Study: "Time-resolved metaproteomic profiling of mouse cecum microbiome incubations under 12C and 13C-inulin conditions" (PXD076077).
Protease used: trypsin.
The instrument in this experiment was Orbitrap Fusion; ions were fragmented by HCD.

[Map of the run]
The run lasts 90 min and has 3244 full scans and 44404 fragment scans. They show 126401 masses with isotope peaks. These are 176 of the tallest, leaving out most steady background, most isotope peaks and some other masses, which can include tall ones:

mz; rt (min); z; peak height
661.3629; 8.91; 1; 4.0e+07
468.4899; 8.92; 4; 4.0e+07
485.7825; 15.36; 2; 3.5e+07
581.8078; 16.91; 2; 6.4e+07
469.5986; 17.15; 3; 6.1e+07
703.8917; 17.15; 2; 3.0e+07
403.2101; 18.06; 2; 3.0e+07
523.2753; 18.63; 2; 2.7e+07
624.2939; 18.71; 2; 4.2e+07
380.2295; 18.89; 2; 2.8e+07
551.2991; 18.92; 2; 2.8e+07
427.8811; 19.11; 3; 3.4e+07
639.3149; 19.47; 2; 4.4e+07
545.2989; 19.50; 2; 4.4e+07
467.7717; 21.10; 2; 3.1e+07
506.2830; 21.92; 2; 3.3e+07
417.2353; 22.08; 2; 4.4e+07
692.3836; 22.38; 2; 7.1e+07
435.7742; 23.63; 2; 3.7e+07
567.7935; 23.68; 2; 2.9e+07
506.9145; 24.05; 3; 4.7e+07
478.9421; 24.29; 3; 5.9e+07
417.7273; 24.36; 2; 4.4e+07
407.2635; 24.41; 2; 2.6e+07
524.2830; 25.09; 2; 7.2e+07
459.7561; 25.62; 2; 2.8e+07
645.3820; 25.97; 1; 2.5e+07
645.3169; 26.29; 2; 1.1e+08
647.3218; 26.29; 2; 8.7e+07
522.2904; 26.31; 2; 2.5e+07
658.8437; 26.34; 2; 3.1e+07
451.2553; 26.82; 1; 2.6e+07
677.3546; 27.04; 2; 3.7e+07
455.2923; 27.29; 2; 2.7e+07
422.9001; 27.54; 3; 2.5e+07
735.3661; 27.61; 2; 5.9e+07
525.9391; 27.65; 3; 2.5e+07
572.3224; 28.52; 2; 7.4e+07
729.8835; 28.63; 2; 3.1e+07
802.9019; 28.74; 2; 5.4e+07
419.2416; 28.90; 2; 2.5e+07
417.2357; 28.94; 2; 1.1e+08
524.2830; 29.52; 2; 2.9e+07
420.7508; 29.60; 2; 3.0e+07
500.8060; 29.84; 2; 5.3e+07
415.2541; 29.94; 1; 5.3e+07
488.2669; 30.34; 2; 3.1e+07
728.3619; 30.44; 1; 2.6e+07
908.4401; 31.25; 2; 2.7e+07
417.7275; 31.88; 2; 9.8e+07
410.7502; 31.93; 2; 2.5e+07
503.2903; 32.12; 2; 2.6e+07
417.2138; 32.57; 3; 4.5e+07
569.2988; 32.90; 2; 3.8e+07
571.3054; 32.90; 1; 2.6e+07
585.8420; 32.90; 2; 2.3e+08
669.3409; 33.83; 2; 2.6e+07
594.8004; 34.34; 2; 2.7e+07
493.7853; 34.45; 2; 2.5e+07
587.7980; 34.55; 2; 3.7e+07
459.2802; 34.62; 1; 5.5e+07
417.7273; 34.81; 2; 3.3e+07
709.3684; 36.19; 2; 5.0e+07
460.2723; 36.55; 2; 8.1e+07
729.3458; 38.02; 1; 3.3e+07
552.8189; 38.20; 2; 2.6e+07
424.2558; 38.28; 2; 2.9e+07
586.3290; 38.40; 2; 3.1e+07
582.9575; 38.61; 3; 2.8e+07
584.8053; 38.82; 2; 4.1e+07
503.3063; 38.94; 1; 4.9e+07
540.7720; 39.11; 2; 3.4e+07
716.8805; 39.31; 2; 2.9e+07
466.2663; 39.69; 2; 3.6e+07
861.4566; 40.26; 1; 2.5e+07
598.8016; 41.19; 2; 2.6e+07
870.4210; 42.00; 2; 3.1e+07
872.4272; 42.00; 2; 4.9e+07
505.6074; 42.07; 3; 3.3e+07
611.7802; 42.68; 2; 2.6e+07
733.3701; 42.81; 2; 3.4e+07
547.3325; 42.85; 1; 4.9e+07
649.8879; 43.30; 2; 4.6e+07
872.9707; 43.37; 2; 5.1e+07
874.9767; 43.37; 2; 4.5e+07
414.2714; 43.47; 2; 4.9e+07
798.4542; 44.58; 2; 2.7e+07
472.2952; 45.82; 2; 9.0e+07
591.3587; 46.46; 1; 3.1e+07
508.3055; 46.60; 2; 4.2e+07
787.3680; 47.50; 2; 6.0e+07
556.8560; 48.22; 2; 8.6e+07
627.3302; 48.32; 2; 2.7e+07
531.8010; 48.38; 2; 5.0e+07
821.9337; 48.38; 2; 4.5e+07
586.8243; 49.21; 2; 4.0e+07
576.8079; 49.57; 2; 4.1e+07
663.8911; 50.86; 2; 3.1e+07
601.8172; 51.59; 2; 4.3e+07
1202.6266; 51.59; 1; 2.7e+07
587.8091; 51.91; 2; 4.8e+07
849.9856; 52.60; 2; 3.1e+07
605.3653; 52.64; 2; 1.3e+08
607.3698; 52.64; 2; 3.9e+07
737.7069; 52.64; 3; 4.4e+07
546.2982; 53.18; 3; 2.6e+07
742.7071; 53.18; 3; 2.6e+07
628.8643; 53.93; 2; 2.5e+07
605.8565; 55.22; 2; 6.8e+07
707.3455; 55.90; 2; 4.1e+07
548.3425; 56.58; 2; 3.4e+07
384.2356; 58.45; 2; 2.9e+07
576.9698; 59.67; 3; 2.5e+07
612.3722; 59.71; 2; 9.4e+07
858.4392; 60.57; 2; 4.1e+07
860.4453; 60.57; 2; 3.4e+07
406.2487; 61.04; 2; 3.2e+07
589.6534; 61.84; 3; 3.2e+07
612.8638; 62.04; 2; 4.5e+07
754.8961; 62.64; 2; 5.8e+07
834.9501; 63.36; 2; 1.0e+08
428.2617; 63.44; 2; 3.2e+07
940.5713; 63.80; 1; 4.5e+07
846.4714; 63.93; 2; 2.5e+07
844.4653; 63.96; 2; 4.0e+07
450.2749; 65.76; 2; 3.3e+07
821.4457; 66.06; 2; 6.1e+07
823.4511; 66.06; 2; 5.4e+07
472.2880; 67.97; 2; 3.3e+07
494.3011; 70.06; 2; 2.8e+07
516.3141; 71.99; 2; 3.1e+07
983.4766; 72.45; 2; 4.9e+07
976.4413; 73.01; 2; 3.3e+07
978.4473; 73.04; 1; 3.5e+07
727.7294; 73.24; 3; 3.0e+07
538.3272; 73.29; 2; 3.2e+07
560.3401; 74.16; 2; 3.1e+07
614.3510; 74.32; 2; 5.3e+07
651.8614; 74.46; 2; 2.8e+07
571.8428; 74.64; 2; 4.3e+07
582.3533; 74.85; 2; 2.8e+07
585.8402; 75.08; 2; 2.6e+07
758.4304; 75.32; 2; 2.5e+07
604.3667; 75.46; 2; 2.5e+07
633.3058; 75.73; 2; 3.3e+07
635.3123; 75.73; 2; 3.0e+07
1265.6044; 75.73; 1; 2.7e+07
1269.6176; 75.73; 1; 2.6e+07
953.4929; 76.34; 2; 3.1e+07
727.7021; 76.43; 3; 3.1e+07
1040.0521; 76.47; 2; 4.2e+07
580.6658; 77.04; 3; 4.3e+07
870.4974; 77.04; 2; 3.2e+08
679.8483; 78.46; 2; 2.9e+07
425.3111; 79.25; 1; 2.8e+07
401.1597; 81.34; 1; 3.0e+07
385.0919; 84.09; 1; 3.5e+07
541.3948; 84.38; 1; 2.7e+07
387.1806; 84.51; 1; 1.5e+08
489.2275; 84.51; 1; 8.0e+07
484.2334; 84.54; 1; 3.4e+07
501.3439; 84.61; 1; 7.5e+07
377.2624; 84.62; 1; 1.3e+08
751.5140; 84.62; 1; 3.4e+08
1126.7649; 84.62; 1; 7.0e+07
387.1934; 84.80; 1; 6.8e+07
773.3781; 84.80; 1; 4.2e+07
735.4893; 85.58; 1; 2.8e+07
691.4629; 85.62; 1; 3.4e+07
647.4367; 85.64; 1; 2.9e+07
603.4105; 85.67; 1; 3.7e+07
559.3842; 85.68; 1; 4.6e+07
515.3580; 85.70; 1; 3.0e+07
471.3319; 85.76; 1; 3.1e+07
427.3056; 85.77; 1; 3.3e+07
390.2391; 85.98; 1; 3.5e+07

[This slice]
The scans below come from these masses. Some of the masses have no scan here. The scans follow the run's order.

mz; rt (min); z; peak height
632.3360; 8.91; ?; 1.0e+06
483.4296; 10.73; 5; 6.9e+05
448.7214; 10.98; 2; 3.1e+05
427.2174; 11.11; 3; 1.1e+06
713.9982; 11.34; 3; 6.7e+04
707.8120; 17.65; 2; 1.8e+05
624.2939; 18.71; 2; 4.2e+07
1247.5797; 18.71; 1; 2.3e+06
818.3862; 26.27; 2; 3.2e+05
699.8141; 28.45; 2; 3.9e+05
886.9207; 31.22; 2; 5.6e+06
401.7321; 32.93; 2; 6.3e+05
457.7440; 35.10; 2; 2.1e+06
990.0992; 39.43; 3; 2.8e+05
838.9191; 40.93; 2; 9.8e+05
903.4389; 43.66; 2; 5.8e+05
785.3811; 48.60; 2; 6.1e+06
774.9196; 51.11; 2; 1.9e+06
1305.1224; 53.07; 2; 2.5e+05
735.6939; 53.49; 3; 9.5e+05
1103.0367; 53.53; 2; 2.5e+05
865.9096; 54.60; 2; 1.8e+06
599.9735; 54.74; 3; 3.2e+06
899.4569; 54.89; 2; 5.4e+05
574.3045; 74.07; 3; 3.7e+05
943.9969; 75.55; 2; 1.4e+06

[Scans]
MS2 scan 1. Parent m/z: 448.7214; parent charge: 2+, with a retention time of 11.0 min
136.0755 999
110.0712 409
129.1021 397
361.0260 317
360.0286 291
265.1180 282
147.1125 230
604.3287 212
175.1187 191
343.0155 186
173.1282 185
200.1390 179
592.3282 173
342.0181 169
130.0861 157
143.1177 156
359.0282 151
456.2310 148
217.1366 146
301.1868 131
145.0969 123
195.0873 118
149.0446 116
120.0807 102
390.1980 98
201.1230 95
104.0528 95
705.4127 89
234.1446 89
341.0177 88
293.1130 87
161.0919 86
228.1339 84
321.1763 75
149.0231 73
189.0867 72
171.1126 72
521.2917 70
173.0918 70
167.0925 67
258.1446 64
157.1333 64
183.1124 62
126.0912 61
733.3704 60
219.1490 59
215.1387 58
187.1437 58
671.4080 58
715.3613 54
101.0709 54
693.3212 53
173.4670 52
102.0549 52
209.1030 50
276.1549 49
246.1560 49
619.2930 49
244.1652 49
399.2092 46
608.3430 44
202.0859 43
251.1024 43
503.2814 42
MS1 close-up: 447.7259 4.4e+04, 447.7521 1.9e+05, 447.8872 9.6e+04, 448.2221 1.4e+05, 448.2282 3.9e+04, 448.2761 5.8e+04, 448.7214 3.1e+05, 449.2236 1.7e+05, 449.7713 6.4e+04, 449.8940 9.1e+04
Peak labels: [(102.0549, "immonium E"), (129.1021, "y_1-H2O"), (130.0861, "y_1-NH3"), (136.0755, "immonium Y"), (147.1125, "y_1"), (258.1446, "y_2-H2O"), (265.1180, "a_2"), (276.1549, "y_2"), (293.1130, "b_2"), (390.1980, "y_3"), (503.2814, "y_4"), (604.3287, "y_5"), (715.3613, "y_6-H2O"), (733.3704, "y_6")]
Sequence: YETLNEK
Match probability: 99%

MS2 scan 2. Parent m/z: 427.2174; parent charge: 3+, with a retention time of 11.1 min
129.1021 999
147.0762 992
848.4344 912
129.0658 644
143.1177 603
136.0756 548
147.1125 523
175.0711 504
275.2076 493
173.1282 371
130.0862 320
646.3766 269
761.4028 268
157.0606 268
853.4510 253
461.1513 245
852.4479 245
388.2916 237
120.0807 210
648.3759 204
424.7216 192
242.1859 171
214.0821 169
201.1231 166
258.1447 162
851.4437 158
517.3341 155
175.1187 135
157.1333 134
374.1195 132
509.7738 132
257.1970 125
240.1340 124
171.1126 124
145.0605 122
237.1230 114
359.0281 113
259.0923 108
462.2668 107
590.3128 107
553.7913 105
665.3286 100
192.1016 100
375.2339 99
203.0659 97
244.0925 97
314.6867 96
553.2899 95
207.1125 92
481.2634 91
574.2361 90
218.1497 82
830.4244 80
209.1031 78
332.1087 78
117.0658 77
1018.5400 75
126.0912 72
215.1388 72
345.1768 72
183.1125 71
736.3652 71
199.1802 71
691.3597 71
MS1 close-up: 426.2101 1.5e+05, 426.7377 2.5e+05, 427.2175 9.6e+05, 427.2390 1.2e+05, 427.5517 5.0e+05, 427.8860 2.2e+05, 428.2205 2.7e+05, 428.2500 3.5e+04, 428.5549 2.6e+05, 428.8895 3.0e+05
Peak labels: [(117.0658, "internal-SG-CO"), (129.1021, "y_1-H2O"), (130.0862, "y_1-NH3"), (143.1177, "internal-GL-CO"), (145.0605, "internal-SG"), (147.0762, "a_2"), (147.1125, "y_1"), (157.0606, "b_2-H2O"), (171.1126, "internal-GL"), (173.1282, "internal-LS-CO"), (175.0711, "b_2"), (183.1125, "internal-LS-H2O"), (201.1231, "internal-LS"), (203.0659, "internal-SD"), (240.1340, "internal-SGL-H2O"), (242.1859, "internal-IK"), (244.0925, "b_3-H2O"), (257.1970, "y_2-H2O"), (258.1447, "internal-SGL"), (259.0923, "internal-EE"), (275.2076, "y_2"), (314.6867, "y_5-H2O++"), (332.1087, "internal-SDE"), (345.1768, "internal-SSGL"), (374.1195, "internal-DEE"), (388.2916, "y_3"), (424.7216, "y_7++"), (461.1513, "internal-SDEE"), (481.2634, "y_8++"), (509.7738, "y_9++"), (517.3341, "y_4"), (553.2899, "y_10++"), (553.7913, "y_10++ 13C"), (646.3766, "y_5"), (761.4028, "y_6"), (830.4244, "y_7-H2O"), (848.4344, "y_7"), (1018.5400, "y_9")]
Sequence: SSSGLSDEEIKK
Match probability: 99%

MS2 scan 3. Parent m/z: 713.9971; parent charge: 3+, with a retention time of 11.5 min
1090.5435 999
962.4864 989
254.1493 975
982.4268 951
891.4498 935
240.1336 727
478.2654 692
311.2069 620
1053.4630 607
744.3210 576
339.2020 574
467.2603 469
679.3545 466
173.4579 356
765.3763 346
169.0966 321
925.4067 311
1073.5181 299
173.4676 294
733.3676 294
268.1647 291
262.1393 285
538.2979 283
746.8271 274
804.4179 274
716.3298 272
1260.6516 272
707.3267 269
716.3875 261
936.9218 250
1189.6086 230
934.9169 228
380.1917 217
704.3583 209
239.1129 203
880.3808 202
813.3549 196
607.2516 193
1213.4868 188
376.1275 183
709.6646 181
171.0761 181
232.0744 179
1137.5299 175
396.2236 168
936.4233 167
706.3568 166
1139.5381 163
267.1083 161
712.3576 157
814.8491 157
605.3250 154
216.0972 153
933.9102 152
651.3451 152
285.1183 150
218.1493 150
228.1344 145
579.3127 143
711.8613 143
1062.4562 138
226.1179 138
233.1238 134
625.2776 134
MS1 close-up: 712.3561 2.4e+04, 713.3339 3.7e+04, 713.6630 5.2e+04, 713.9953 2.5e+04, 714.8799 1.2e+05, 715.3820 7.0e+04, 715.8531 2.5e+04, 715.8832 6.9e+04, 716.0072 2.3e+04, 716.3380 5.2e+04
Peak labels: [(254.1493, "b_3-H2O"), (262.1393, "y_2"), (651.3451, "b_6"), (704.3583, "y_7"), (707.3267, "precursor-H2O+++"), (744.3210, "y_13++"), (880.3808, "b_16-H2O++"), (925.4067, "y_16-NH3++"), (933.9102, "y_16++"), (1137.5299, "b_10")]
Sequence: GTIIEHPC(+57.02)QTC(+57.02)HGQGTVDK picked at isotope +2
Match probability: 60%

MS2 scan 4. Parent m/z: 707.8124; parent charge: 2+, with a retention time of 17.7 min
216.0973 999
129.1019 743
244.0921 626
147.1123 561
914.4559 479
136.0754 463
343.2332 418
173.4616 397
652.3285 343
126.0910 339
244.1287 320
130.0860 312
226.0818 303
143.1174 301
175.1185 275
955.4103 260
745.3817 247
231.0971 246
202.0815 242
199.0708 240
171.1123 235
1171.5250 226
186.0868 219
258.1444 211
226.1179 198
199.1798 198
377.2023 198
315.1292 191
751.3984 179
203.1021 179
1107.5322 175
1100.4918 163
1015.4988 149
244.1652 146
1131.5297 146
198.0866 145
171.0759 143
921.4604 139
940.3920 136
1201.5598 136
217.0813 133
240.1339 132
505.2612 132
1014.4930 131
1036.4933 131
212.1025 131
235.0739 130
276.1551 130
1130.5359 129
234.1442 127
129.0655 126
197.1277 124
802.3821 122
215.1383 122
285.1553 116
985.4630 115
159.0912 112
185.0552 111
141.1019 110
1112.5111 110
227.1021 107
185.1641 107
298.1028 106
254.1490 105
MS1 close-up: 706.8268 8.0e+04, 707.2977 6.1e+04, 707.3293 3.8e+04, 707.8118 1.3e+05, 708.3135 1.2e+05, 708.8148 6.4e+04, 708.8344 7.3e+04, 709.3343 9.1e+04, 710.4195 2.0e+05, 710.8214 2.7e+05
Peak labels: [(129.1019, "y_1-H2O"), (130.0860, "y_1-NH3"), (147.1123, "y_1"), (216.0973, "a_2"), (226.0818, "b_2-H2O"), (244.0921, "b_2"), (258.1444, "y_2-H2O"), (276.1551, "y_2"), (298.1028, "b_3-NH3"), (315.1292, "b_3"), (377.2023, "y_3"), (505.2612, "y_4"), (652.3285, "y_5"), (751.3984, "y_6"), (921.4604, "y_8-CH4SO"), (985.4630, "y_8"), (1036.4933, "y_9-CH4SO"), (1100.4918, "y_9"), (1107.5322, "y_10-CH4SO"), (1171.5250, "y_10")]
Sequence: NEADSM(+15.99)VFQTQ(+0.98)K
Match probability: 99%

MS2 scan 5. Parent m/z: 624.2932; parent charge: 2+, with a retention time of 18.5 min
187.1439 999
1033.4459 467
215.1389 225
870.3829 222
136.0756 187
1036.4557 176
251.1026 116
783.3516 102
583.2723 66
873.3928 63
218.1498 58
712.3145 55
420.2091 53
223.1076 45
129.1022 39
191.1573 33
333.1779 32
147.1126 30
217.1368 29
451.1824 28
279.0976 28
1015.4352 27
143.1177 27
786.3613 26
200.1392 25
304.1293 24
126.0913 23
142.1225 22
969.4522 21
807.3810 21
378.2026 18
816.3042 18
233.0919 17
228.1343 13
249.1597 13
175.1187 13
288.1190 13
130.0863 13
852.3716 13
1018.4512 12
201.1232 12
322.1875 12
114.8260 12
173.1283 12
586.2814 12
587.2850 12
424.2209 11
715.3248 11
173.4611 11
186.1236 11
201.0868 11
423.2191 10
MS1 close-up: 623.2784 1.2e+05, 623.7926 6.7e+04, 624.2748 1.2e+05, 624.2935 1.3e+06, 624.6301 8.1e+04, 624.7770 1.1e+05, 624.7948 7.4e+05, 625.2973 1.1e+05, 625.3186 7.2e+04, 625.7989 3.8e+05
Peak labels: [(129.1022, "y_1-H2O"), (130.0863, "y_1-NH3"), (136.0756, "immonium Y"), (147.1126, "y_1"), (187.1439, "a_2"), (200.1392, "y_2-H2O"), (201.0868, "internal-AE"), (201.1232, "y_2-NH3"), (215.1389, "b_2"), (218.1498, "y_2"), (223.1076, "internal-YS-CO"), (233.0919, "internal-YS-H2O"), (251.1026, "internal-YS"), (288.1190, "internal-SAE"), (333.1779, "y_3"), (378.2026, "b_3"), (420.2091, "y_4"), (451.1824, "internal-YSAE"), (583.2723, "y_5"), (712.3145, "y_6"), (783.3516, "y_7"), (852.3716, "y_8-H2O"), (870.3829, "y_8"), (1015.4352, "y_9-H2O"), (1033.4459, "y_9")]
Sequence: TIYSAEYSDAK
Match probability: 99%

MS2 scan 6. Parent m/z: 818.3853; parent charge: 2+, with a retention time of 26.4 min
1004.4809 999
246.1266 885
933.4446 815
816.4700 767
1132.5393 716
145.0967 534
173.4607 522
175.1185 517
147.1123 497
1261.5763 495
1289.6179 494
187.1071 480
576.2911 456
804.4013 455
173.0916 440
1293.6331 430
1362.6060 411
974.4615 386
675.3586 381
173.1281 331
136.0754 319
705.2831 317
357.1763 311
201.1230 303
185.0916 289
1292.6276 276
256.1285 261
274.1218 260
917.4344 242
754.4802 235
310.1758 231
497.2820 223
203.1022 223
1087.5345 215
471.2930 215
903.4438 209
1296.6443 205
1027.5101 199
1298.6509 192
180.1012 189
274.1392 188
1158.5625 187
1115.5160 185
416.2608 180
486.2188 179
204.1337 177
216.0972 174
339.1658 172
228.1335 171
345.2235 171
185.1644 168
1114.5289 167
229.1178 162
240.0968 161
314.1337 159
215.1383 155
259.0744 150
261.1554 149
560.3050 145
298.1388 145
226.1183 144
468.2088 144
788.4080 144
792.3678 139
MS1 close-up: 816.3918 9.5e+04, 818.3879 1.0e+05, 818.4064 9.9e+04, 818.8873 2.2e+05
Peak labels: [(145.0967, "a_2"), (173.0916, "b_2"), (175.1185, "y_1"), (256.1285, "b_3-H2O"), (274.1392, "b_3"), (345.2235, "y_3"), (357.1763, "b_4-H2O"), (416.2608, "y_4"), (486.2188, "b_5-H2O"), (576.2911, "y_5"), (675.3586, "y_6"), (804.4013, "y_7"), (933.4446, "y_8"), (1004.4809, "y_9"), (1114.5289, "y_10-H2O"), (1115.5160, "y_10-NH3"), (1132.5393, "y_10"), (1261.5763, "y_11")]
Sequence: TATTEQAEEVC(+57.02)AGIR
Match probability: 99%

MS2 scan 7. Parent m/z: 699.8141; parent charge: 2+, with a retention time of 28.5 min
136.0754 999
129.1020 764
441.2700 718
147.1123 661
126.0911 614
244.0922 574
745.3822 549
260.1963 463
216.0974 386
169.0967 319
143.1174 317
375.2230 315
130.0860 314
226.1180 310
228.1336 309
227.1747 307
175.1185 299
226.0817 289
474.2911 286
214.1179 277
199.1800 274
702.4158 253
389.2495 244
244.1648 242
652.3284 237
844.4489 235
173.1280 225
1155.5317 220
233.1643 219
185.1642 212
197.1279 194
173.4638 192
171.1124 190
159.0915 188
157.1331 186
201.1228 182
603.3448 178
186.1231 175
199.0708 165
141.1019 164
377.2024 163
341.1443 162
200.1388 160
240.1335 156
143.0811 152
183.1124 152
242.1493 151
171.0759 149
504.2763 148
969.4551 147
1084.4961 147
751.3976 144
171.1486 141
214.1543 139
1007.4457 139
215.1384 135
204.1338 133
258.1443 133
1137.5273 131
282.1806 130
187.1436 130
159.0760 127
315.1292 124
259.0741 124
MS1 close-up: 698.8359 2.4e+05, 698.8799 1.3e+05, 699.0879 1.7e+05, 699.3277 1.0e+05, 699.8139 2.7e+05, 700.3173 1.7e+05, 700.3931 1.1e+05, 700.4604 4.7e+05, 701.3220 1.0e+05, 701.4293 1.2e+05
Compared with scan 4, this peptide measures about 16.00 Da lighter. Shared peaks include that scan's b_2, b_3, y_1, y_3, y_5 and y_6. Moved by the same mass: that scan's y_9 to 1084.4961, y_10 to 1155.5317.
Peak labels: [(129.1020, "y_1-H2O"), (130.0860, "y_1-NH3"), (147.1123, "y_1"), (216.0974, "a_2"), (226.0817, "b_2-H2O"), (244.0922, "b_2"), (258.1443, "y_2-H2O"), (315.1292, "b_3"), (377.2024, "y_3"), (652.3284, "y_5"), (751.3976, "y_6"), (1084.4961, "y_9"), (1137.5273, "y_10-H2O"), (1155.5317, "y_10")]
Sequence: NEADSMVFQTQ(+0.98)K
Match probability: 95%

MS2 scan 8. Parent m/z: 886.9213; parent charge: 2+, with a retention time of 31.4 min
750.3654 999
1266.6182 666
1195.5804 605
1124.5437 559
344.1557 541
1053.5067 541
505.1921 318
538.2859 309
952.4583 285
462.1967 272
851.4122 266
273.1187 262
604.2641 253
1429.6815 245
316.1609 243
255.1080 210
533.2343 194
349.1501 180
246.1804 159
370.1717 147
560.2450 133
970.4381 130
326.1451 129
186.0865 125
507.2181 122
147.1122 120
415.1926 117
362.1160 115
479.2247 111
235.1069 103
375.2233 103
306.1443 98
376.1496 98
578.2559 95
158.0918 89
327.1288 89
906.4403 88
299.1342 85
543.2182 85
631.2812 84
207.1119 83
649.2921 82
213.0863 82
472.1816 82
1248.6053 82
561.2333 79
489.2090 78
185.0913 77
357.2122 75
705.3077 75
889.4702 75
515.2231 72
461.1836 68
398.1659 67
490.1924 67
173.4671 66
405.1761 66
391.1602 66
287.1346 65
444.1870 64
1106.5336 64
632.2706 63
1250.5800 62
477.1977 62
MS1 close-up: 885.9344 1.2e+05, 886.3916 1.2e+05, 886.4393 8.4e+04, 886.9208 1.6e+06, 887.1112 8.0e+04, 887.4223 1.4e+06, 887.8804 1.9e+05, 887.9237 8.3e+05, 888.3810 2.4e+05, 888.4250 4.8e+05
Peak labels: -
Sequence: unassigned

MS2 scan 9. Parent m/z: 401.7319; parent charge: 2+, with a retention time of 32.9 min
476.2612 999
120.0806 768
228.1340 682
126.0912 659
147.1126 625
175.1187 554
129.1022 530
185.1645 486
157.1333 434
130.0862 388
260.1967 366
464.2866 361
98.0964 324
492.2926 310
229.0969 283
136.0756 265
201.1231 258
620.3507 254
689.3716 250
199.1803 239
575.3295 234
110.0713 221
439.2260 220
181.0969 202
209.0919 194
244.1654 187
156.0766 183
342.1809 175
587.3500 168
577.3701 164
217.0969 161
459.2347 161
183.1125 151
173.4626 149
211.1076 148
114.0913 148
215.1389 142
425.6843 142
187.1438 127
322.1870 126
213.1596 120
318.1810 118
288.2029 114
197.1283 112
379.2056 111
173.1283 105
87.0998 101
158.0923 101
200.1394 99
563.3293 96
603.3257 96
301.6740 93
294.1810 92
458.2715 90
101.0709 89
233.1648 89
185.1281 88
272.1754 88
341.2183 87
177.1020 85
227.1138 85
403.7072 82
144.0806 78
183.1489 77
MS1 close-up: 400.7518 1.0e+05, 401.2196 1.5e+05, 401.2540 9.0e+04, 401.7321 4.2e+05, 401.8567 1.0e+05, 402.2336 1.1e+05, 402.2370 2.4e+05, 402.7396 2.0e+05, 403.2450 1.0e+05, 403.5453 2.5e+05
Peak labels: [(120.0806, "immonium F"), (158.0923, "y_1-NH3"), (175.1187, "y_1"), (200.1394, "a_2"), (211.1076, "b_2-NH3"), (228.1340, "b_2"), (322.1870, "y_2"), (379.2056, "y_3"), (459.2347, "y_4-NH3"), (476.2612, "y_4"), (575.3295, "y_5"), (689.3716, "y_6")]
Sequence: LNVPGFR
Match probability: 99%

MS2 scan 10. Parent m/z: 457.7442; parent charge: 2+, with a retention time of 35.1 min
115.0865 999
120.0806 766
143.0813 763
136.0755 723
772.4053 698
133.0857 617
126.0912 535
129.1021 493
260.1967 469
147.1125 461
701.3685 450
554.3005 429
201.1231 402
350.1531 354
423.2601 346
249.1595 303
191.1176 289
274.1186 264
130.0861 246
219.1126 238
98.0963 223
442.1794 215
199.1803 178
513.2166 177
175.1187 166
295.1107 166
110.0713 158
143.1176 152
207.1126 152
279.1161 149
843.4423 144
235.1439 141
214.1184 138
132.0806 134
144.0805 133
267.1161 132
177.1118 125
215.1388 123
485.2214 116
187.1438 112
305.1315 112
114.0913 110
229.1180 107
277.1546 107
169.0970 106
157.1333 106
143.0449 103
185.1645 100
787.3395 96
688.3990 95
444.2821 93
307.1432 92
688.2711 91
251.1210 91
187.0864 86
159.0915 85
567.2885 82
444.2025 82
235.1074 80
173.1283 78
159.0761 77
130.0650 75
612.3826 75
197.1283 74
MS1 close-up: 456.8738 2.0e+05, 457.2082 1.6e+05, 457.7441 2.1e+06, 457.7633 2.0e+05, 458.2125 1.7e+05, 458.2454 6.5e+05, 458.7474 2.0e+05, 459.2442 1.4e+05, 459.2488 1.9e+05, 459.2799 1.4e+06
Peak labels: [(115.0865, "a_2"), (120.0806, "immonium F"), (129.1021, "y_1-H2O"), (130.0861, "y_1-NH3"), (136.0755, "immonium Y"), (143.0813, "b_2"), (147.1125, "y_1"), (191.1176, "internal-AF-CO"), (214.1184, "b_3"), (219.1126, "internal-AF"), (249.1595, "internal-YI-CO"), (251.1210, "internal-FM-CO"), (260.1967, "y_2"), (267.1161, "internal-MY-CO"), (277.1546, "internal-YI"), (279.1161, "internal-FM"), (295.1107, "internal-MY"), (350.1531, "internal-AFM"), (423.2601, "y_3"), (442.1794, "internal-FMY"), (513.2166, "internal-AFMY"), (554.3005, "y_4"), (701.3685, "y_5"), (772.4053, "y_6"), (843.4423, "y_7")]
Sequence: AAAFMYIK
Match probability: 99%

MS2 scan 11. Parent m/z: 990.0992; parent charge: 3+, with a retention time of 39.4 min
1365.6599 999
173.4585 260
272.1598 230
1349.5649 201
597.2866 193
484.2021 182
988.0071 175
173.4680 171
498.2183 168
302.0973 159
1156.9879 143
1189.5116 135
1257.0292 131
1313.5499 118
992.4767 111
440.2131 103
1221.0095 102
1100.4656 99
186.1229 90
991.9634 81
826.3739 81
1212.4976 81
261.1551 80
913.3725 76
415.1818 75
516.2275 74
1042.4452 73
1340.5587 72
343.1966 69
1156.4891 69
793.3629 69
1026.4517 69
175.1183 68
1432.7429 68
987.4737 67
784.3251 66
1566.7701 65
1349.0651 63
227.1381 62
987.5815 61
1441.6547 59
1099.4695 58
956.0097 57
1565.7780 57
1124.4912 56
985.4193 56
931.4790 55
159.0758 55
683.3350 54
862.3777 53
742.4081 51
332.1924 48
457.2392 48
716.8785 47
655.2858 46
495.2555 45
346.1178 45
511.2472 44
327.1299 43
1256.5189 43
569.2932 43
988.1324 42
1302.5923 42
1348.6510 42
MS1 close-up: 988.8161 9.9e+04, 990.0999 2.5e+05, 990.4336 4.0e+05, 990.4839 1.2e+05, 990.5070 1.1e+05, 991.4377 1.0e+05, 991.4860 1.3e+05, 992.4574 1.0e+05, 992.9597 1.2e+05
Peak labels: [(159.0758, "b_2"), (261.1551, "y_2"), (272.1598, "b_3"), (332.1924, "y_3"), (343.1966, "b_4"), (440.2131, "b_5-NH3"), (457.2392, "b_5"), (495.2555, "y_4"), (511.2472, "b_6-NH3"), (655.2858, "y_5"), (784.3251, "y_6"), (913.3725, "y_7"), (985.4193, "y_16++"), (1026.4517, "y_8"), (1042.4452, "y_17++"), (1099.4695, "y_18++"), (1156.4891, "y_19++"), (1156.9879, "y_19++ 13C"), (1189.5116, "y_9"), (1212.4976, "y_20-NH3++"), (1221.0095, "y_20++"), (1256.5189, "y_21++"), (1302.5923, "y_10"), (1313.5499, "y_22++"), (1340.5587, "y_23-NH3++"), (1349.0651, "y_23++")]
Sequence: SAIANAENNNGMDADRLYIEEC(+57.02)YANK, carrying a sodium ion in place of a proton (+21.982 Da) at an undetermined site
Match probability: 90%

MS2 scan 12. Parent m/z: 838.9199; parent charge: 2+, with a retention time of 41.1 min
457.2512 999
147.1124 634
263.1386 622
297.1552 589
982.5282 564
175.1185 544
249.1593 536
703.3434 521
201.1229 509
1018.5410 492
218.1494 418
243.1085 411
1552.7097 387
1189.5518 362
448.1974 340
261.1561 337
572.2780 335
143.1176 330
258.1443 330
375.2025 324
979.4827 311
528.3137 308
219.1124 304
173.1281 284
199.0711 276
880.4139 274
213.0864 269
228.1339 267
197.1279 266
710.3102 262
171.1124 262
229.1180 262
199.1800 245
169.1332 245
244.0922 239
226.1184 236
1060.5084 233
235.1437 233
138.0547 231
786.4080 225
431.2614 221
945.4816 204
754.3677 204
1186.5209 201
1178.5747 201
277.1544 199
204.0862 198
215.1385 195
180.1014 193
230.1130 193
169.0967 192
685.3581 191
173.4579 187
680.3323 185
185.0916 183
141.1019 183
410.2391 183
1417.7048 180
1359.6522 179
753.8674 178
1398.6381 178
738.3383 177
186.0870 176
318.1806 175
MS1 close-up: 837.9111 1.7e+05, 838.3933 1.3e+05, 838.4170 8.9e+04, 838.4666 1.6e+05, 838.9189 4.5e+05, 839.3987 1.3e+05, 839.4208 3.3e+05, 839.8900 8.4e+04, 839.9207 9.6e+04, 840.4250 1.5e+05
Peak labels: [(143.1176, "a_2"), (147.1124, "y_1"), (171.1124, "b_2"), (201.1229, "y_2-NH3"), (218.1494, "y_2"), (318.1806, "b_3"), (431.2614, "internal-IFAV"), (680.3323, "y_12++"), (703.3434, "y_6"), (753.8674, "y_13++"), (754.3677, "y_13++ 13C"), (945.4816, "y_8"), (1060.5084, "y_9"), (1189.5518, "y_10"), (1359.6522, "y_12")]
Sequence: GIFAVEDNKPDC(+57.02)IAK
Match probability: 99%

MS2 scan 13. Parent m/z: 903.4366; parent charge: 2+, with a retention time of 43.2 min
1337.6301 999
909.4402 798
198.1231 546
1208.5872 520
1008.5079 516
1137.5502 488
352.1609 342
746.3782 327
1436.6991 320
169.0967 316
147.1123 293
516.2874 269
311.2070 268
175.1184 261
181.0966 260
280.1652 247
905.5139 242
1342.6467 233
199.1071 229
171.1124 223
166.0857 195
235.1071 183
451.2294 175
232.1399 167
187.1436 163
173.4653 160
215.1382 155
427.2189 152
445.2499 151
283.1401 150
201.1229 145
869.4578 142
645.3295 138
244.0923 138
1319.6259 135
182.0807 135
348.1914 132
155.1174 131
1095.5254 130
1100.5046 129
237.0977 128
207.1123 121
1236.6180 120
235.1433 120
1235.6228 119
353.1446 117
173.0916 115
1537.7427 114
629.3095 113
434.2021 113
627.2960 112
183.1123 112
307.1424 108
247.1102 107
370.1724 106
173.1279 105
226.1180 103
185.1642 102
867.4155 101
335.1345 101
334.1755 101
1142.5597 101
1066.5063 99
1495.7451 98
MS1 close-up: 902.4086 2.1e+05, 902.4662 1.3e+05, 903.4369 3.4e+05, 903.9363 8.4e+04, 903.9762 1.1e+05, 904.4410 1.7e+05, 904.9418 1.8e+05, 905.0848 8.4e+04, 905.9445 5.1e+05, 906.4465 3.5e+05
Peak labels: [(171.1124, "internal-PT-CO"), (173.1279, "internal-TV-CO"), (175.1184, "y_1"), (181.0966, "internal-PT-H2O"), (183.1123, "internal-TV-H2O"), (199.1071, "internal-PT"), (201.1229, "internal-TV"), (232.1399, "y_2"), (352.1609, "b_4-H2O"), (353.1446, "b_4-NH3"), (370.1724, "b_4"), (427.2189, "internal-PTVE"), (445.2499, "y_5"), (451.2294, "b_5-H2O"), (516.2874, "y_6"), (627.2960, "internal-PTVEAE"), (645.3295, "y_7"), (746.3782, "y_8"), (909.4402, "y_9"), (1008.5079, "y_10"), (1137.5502, "y_11"), (1208.5872, "y_12"), (1319.6259, "y_13-H2O"), (1337.6301, "y_13"), (1436.6991, "y_14"), (1537.7427, "y_15")]
Sequence: GNPTVEAEVYTEAGGVGR
Match probability: 99%

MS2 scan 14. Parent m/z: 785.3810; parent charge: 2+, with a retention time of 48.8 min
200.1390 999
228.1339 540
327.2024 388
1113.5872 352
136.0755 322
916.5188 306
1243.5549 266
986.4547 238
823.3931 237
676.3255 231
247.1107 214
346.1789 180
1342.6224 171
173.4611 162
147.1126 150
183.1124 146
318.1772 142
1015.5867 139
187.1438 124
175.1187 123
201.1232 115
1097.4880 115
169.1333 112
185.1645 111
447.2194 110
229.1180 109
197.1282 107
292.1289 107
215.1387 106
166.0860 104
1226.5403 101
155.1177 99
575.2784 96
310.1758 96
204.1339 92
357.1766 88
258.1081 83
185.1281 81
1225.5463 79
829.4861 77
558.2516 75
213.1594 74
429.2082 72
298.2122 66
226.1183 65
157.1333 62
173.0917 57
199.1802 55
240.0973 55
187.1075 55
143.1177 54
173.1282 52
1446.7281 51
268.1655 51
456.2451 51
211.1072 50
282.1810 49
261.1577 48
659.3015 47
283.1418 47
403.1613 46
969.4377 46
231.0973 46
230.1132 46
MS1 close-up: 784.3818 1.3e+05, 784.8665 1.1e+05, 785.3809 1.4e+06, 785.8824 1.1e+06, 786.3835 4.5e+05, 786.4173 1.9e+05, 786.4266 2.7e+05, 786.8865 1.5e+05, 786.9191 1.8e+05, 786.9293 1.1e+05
Peak labels: [(136.0755, "immonium Y"), (147.1126, "y_1"), (185.1645, "internal-LV-CO"), (187.1075, "y_2-NH3"), (200.1390, "a_2"), (201.1232, "internal-VE-CO"), (204.1339, "y_2"), (211.1072, "b_2-NH3"), (213.1594, "internal-LV"), (228.1339, "b_2"), (229.1180, "internal-VE"), (230.1132, "internal-TQ"), (240.0973, "internal-EQ-H2O"), (258.1081, "internal-EQ"), (292.1289, "internal-QY"), (310.1758, "b_3-NH3"), (318.1772, "y_3"), (327.2024, "b_3"), (357.1766, "internal-VEQ"), (429.2082, "y_4-H2O"), (447.2194, "y_4"), (456.2451, "b_4"), (558.2516, "y_5-NH3"), (575.2784, "y_5"), (659.3015, "y_6-NH3"), (676.3255, "y_6"), (823.3931, "y_7"), (969.4377, "y_8-NH3"), (986.4547, "y_8"), (1097.4880, "y_9-NH3"), (1225.5463, "y_10-H2O"), (1226.5403, "y_10-NH3"), (1243.5549, "y_10"), (1342.6224, "y_11")]
Sequence: NLVEQYFTQENGK
Match probability: 99%

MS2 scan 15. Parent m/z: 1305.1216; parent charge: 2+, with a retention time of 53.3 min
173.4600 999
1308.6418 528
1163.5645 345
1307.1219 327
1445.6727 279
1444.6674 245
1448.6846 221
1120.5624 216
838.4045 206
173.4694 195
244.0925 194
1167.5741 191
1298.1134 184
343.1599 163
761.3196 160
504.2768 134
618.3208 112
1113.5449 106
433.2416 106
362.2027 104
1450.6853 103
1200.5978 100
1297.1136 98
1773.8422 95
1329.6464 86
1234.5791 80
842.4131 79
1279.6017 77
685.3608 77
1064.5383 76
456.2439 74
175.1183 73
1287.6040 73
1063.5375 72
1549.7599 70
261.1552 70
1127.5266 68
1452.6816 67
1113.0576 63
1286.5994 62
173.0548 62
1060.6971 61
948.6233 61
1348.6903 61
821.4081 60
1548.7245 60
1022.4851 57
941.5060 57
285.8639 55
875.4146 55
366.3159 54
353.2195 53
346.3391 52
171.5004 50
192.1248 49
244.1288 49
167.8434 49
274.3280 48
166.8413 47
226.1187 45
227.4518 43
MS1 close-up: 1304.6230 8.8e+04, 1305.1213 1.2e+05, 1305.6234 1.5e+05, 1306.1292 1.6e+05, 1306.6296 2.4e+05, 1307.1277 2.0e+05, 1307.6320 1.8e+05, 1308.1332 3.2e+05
Peak labels: [(173.0548, "b_2"), (244.0925, "b_3"), (244.1288, "y_2-NH3"), (261.1552, "y_2"), (343.1599, "b_4"), (362.2027, "y_3"), (433.2416, "y_4"), (456.2439, "b_5"), (504.2768, "y_5"), (618.3208, "y_6"), (821.4081, "b_8"), (838.4045, "y_8"), (1063.5375, "b_10"), (1064.5383, "b_10 13C"), (1163.5645, "y_11"), (1200.5978, "b_11"), (1329.6464, "b_12"), (1444.6674, "b_13"), (1445.6727, "b_13 13C")]
Sequence: DGAVILDHLEHEDPEVGYNAATNK picked at isotope +2
Match probability: 99%

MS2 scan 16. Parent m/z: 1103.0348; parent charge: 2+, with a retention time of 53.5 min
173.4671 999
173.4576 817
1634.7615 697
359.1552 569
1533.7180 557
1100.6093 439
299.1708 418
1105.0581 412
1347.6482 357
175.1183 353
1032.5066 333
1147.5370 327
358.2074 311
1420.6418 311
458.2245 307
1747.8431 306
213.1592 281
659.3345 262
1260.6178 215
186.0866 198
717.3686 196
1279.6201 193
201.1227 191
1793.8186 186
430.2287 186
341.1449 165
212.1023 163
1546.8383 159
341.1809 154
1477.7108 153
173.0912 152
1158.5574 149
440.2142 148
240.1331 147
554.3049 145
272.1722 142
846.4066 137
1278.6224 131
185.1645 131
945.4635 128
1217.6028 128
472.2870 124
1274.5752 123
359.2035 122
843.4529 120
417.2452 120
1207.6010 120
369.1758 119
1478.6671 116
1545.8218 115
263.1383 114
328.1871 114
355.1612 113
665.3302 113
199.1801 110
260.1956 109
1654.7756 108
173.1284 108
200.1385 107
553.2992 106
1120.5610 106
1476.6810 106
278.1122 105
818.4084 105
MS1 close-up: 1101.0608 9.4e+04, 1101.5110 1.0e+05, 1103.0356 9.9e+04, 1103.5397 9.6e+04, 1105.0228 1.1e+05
Peak labels: [(173.0912, "b_2"), (175.1183, "y_1"), (328.1871, "internal-DVL"), (341.1449, "b_4-H2O"), (359.1552, "b_4"), (417.2452, "y_3"), (430.2287, "a_5"), (440.2142, "b_5-H2O"), (458.2245, "b_5"), (553.2992, "b_6-H2O"), (554.3049, "y_4"), (665.3302, "y_11-H2O++"), (717.3686, "y_5"), (846.4066, "y_6"), (1032.5066, "y_8"), (1147.5370, "y_9"), (1347.6482, "y_11"), (1476.6810, "y_12"), (1533.7180, "y_13"), (1634.7615, "y_14"), (1747.8431, "y_15")]
Sequence: TAADVLTGESLDSVEYHEIR
Match probability: 99%

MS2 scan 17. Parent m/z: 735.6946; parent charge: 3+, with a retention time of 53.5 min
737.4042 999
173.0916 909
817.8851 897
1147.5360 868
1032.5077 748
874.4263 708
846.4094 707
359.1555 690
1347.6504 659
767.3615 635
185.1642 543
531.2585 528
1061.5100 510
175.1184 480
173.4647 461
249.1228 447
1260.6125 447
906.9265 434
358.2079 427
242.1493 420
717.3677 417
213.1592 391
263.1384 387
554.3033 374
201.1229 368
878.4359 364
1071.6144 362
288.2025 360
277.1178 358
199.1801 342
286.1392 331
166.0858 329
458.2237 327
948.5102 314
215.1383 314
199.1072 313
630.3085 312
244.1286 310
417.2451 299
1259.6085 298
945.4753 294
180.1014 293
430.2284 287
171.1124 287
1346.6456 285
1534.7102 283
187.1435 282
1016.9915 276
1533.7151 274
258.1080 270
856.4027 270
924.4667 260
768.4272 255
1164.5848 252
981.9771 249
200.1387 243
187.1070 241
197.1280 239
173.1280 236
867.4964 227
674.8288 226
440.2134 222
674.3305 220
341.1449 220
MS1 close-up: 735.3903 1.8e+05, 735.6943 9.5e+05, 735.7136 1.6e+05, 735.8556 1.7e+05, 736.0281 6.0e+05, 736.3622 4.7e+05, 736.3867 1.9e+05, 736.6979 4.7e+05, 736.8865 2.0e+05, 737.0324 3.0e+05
The same neutral mass as scan 16, in a different charge state and at about the same time. The peaks in common include scan 16's y_3, y_4, y_5, y_6, y_8, y_9, y_11 and y_13.
Peak labels: [(173.0916, "b_2"), (173.1280, "internal-SL-CO"), (175.1184, "y_1"), (185.1642, "internal-VL-CO"), (187.1070, "internal-SV"), (187.1435, "internal-LT-CO"), (197.1280, "internal-LT-H2O"), (201.1229, "internal-SL"), (213.1592, "internal-VL"), (215.1383, "internal-LT"), (244.1286, "b_3"), (258.1080, "internal-AAD"), (286.1392, "internal-ADV"), (288.2025, "y_2"), (341.1449, "b_4-H2O"), (359.1555, "b_4"), (417.2451, "y_3"), (430.2284, "a_5"), (440.2134, "b_5-H2O"), (458.2237, "b_5"), (554.3033, "y_4"), (674.3305, "y_11++"), (674.8288, "y_11++ 13C"), (717.3677, "y_5"), (767.3615, "y_13++"), (817.8851, "y_14++"), (846.4094, "y_6"), (874.4263, "y_15++"), (945.4753, "y_7"), (1016.9915, "y_18++"), (1032.5077, "y_8"), (1147.5360, "y_9"), (1347.6504, "y_11"), (1533.7151, "y_13"), (1534.7102, "y_13 13C")]
Sequence: TAADVLTGESLDSVEYHEIR
Match probability: 99%

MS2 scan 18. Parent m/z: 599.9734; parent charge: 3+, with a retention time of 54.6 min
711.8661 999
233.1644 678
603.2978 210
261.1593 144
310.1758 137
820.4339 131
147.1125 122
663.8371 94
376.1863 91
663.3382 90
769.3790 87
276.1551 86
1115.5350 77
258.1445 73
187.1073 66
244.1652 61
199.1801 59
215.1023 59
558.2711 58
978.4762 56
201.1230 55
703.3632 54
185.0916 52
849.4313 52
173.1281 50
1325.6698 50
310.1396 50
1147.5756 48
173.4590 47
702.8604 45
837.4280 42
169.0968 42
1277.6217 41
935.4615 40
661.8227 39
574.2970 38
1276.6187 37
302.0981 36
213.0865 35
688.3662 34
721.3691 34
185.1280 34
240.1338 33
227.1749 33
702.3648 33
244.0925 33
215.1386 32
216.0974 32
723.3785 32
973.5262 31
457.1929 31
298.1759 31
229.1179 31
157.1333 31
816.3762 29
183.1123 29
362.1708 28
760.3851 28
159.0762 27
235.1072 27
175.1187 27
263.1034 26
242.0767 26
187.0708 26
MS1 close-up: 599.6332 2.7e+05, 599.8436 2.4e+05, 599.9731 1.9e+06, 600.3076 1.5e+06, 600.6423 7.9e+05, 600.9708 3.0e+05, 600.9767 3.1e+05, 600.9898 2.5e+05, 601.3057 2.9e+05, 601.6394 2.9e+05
Peak labels: [(147.1125, "y_1"), (185.0916, "internal-DP-CO"), (201.1230, "internal-LD-CO"), (213.0865, "internal-DP"), (229.1179, "internal-LD"), (233.1644, "a_2"), (258.1445, "y_2-H2O"), (261.1593, "b_2"), (276.1551, "y_2"), (298.1759, "internal-VPT"), (310.1396, "internal-DPP"), (376.1863, "b_3"), (457.1929, "internal-PTEE"), (558.2711, "y_9++"), (574.2970, "internal-PPLHE"), (603.2978, "y_5"), (663.3382, "y_11++"), (663.8371, "y_11++ 13C"), (702.3648, "y_6"), (702.8604, "y_12-H2O++"), (703.3632, "y_12-H2O++ 13C"), (711.8661, "y_12++"), (721.3691, "internal-PPLHEF"), (723.3785, "internal-PLHEFV"), (769.3790, "y_13++"), (820.4339, "b_7"), (849.4313, "y_7"), (978.4762, "y_8"), (1115.5350, "y_9"), (1325.6698, "y_11")]
Sequence: FLDPPLHEFVPTEEK
Match probability: 99%

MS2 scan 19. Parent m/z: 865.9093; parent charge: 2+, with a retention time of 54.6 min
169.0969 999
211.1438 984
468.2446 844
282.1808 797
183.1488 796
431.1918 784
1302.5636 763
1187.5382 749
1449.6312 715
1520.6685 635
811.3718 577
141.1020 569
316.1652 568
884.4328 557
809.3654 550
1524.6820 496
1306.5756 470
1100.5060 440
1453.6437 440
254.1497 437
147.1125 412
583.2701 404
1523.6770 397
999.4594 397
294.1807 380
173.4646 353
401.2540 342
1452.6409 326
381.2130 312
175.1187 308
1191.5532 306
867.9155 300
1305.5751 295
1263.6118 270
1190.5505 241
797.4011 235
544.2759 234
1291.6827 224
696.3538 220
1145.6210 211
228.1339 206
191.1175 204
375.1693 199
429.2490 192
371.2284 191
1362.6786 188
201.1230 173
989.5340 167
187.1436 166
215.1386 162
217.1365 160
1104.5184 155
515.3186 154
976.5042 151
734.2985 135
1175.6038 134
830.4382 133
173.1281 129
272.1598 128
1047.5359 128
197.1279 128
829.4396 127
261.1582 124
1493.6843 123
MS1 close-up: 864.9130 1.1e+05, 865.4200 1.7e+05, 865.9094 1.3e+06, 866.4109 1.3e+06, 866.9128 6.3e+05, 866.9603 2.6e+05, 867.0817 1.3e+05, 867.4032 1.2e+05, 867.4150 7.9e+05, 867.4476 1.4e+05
Peak labels: [(141.1020, "internal-PA-CO"), (147.1125, "y_1"), (169.0969, "internal-PA"), (183.1488, "a_2"), (187.1436, "internal-TL-CO"), (197.1279, "internal-TL-H2O"), (211.1438, "b_2"), (215.1386, "internal-TL"), (282.1808, "b_3"), (294.1807, "y_2"), (316.1652, "internal-PAF"), (381.2130, "y_3"), (401.2540, "a_4"), (429.2490, "b_4"), (431.1918, "internal-PAFD"), (468.2446, "y_4"), (544.2759, "b_5"), (583.2701, "y_5"), (696.3538, "y_6"), (797.4011, "y_7"), (809.3654, "y_15++"), (884.4328, "y_8"), (999.4594, "y_9"), (1100.5060, "y_10"), (1187.5382, "y_11"), (1302.5636, "y_12"), (1449.6312, "y_13"), (1520.6685, "y_14")]
Sequence: LPAFDSTDSTLDSSFK
Match probability: 99%

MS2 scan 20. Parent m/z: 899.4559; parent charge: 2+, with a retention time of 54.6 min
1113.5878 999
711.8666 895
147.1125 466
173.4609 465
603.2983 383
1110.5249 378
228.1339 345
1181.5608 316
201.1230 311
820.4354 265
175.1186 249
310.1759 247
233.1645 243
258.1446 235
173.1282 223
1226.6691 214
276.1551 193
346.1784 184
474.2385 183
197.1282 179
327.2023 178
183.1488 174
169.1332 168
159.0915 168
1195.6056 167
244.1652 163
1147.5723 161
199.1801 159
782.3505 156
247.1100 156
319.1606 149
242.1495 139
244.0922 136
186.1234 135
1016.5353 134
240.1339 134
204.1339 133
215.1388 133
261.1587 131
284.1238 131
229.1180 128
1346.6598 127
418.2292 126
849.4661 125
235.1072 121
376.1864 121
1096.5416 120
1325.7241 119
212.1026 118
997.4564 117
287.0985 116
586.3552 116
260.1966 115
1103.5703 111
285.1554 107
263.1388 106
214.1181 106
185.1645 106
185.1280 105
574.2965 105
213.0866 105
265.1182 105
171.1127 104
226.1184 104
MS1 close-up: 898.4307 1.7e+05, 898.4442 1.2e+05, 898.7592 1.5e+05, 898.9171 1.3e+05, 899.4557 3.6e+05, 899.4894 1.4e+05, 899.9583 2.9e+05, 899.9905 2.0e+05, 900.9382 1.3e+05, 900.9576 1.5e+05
The same neutral mass as scan 18, at another charge and at about the same time. Recurring here: scan 18's b_2, b_3, b_7, y_1, y_2, y_5 and y_12++.
Peak labels: [(147.1125, "y_1"), (233.1645, "a_2"), (258.1446, "y_2-H2O"), (261.1587, "b_2"), (276.1551, "y_2"), (376.1864, "b_3"), (574.2965, "internal-PPLHE"), (603.2983, "y_5"), (711.8666, "y_12++"), (820.4354, "b_7"), (1096.5416, "b_9"), (1195.6056, "b_10")]
Sequence: FLDPPLHEFVPTEEK
Match probability: 99%

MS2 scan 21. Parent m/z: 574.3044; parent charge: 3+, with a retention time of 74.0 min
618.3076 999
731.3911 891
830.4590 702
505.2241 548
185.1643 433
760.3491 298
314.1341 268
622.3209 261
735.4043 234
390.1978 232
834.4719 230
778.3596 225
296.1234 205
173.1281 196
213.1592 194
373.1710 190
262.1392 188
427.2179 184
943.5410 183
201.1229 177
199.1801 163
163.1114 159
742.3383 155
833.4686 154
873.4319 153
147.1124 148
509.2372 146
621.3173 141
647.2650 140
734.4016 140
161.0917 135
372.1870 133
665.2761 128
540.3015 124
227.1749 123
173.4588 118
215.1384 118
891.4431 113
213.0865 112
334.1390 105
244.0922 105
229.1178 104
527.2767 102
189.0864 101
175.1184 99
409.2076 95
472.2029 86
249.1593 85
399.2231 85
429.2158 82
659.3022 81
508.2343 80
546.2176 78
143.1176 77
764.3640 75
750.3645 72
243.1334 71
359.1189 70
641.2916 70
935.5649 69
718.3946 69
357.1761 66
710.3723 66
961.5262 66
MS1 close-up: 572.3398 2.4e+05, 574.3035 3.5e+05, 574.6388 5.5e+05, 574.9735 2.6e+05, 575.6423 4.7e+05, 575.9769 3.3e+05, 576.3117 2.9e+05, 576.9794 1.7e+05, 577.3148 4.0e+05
Peak labels: [(147.1124, "y_1"), (161.0917, "a_2"), (185.1643, "internal-IV-CO"), (189.0864, "b_2"), (199.1801, "internal-LI-CO"), (201.1229, "internal-LD-CO"), (213.0865, "internal-PD"), (213.1592, "internal-IV"), (215.1384, "internal-TL"), (227.1749, "internal-LI"), (229.1178, "internal-LD"), (244.0922, "internal-DQ"), (262.1392, "y_2"), (296.1234, "internal-PDT-H2O"), (314.1341, "internal-PDT"), (334.1390, "b_3-H2O"), (357.1761, "internal-LDQ"), (359.1189, "internal-DQD"), (372.1870, "y_3-H2O"), (373.1710, "y_3-NH3"), (390.1978, "y_3"), (427.2179, "internal-PDTL"), (472.2029, "internal-LDQD"), (505.2241, "y_4"), (540.3015, "internal-PDTLI"), (546.2176, "b_5-H2O"), (618.3076, "y_5"), (647.2650, "b_6-H2O"), (665.2761, "b_6"), (731.3911, "y_6"), (750.3645, "a_7"), (760.3491, "b_7-H2O"), (778.3596, "b_7"), (830.4590, "y_7"), (873.4319, "b_8-H2O"), (891.4431, "b_8"), (943.5410, "y_8")]
Sequence: TSYPDTLIVILDQDK
Match probability: 99%

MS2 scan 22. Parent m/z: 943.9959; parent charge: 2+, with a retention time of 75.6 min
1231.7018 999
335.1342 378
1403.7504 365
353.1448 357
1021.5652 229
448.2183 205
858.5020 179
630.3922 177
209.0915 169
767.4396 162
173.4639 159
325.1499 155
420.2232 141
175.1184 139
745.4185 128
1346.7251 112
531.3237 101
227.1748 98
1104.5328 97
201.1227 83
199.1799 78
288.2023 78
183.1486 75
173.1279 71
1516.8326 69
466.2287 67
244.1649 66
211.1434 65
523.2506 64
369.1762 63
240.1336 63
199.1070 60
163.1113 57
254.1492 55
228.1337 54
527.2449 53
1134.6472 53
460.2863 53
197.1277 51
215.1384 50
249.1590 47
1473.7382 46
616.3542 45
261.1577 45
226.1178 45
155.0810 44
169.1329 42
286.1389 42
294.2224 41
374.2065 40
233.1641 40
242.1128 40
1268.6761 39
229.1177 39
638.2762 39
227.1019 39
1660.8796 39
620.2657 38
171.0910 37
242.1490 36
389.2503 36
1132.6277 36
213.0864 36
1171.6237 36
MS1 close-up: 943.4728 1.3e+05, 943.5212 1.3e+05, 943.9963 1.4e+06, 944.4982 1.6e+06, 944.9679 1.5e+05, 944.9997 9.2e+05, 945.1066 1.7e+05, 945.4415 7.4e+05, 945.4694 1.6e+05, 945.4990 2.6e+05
Peak labels: [(155.0810, "internal-PG"), (173.1279, "internal-SL-CO"), (175.1184, "y_1"), (183.1486, "internal-PL-CO"), (197.1277, "internal-TL-H2O"), (199.1070, "a_2"), (201.1227, "internal-SL"), (209.0915, "b_2-H2O"), (211.1434, "internal-PL"), (213.0864, "internal-DP"), (215.1384, "internal-TL"), (227.1019, "b_2"), (229.1177, "internal-LD"), (242.1128, "internal-PGS"), (242.1490, "internal-VAA"), (286.1389, "internal-LGD"), (288.2023, "y_2"), (353.1448, "b_4-H2O"), (374.2065, "internal-PLY"), (389.2503, "y_3"), (460.2863, "y_4"), (466.2287, "b_5-H2O"), (523.2506, "b_6-H2O"), (527.2449, "internal-PGSLGD"), (531.3237, "y_5"), (616.3542, "y_11++"), (630.3922, "y_6"), (638.2762, "b_7-H2O"), (745.4185, "y_7"), (858.5020, "y_8"), (1021.5652, "y_9"), (1134.6472, "y_10"), (1231.7018, "y_11"), (1346.7251, "y_12"), (1403.7504, "y_13"), (1516.8326, "y_14"), (1660.8796, "y_16")]
Sequence: EPGSLGDPLYLDVAATLR
Match probability: 99%

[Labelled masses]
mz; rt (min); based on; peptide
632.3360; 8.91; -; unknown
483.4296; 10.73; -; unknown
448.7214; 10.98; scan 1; YETLNEK
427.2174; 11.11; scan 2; SSSGLSDEEIKK
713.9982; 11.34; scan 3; GTIIEHPC(+57.02)QTC(+57.02)HGQGTVDK picked at isotope +2 (uncertain)
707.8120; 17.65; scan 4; NEADSM(+15.99)VFQTQ(+0.98)K
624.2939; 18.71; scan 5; TIYSAEYSDAK
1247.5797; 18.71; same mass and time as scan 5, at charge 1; TIYSAEYSDAK
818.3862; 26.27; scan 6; TATTEQAEEVC(+57.02)AGIR
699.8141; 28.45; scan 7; NEADSMVFQTQ(+0.98)K
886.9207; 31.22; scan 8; unknown
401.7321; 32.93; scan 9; LNVPGFR
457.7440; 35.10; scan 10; AAAFMYIK
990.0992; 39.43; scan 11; SAIANAENNNGMDADRLYIEEC(+57.02)YANK, carrying a sodium ion in place of a proton (+21.982 Da) at an undetermined site
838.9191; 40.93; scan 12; GIFAVEDNKPDC(+57.02)IAK
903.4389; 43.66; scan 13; GNPTVEAEVYTEAGGVGR
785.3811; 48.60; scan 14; NLVEQYFTQENGK
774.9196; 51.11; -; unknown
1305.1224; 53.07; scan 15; DGAVILDHLEHEDPEVGYNAATNK picked at isotope +2
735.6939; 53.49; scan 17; TAADVLTGESLDSVEYHEIR
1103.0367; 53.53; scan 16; TAADVLTGESLDSVEYHEIR
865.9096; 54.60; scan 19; LPAFDSTDSTLDSSFK
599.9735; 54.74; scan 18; FLDPPLHEFVPTEEK
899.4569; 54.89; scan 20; FLDPPLHEFVPTEEK
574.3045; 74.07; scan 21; TSYPDTLIVILDQDK
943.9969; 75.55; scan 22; EPGSLGDPLYLDVAATLR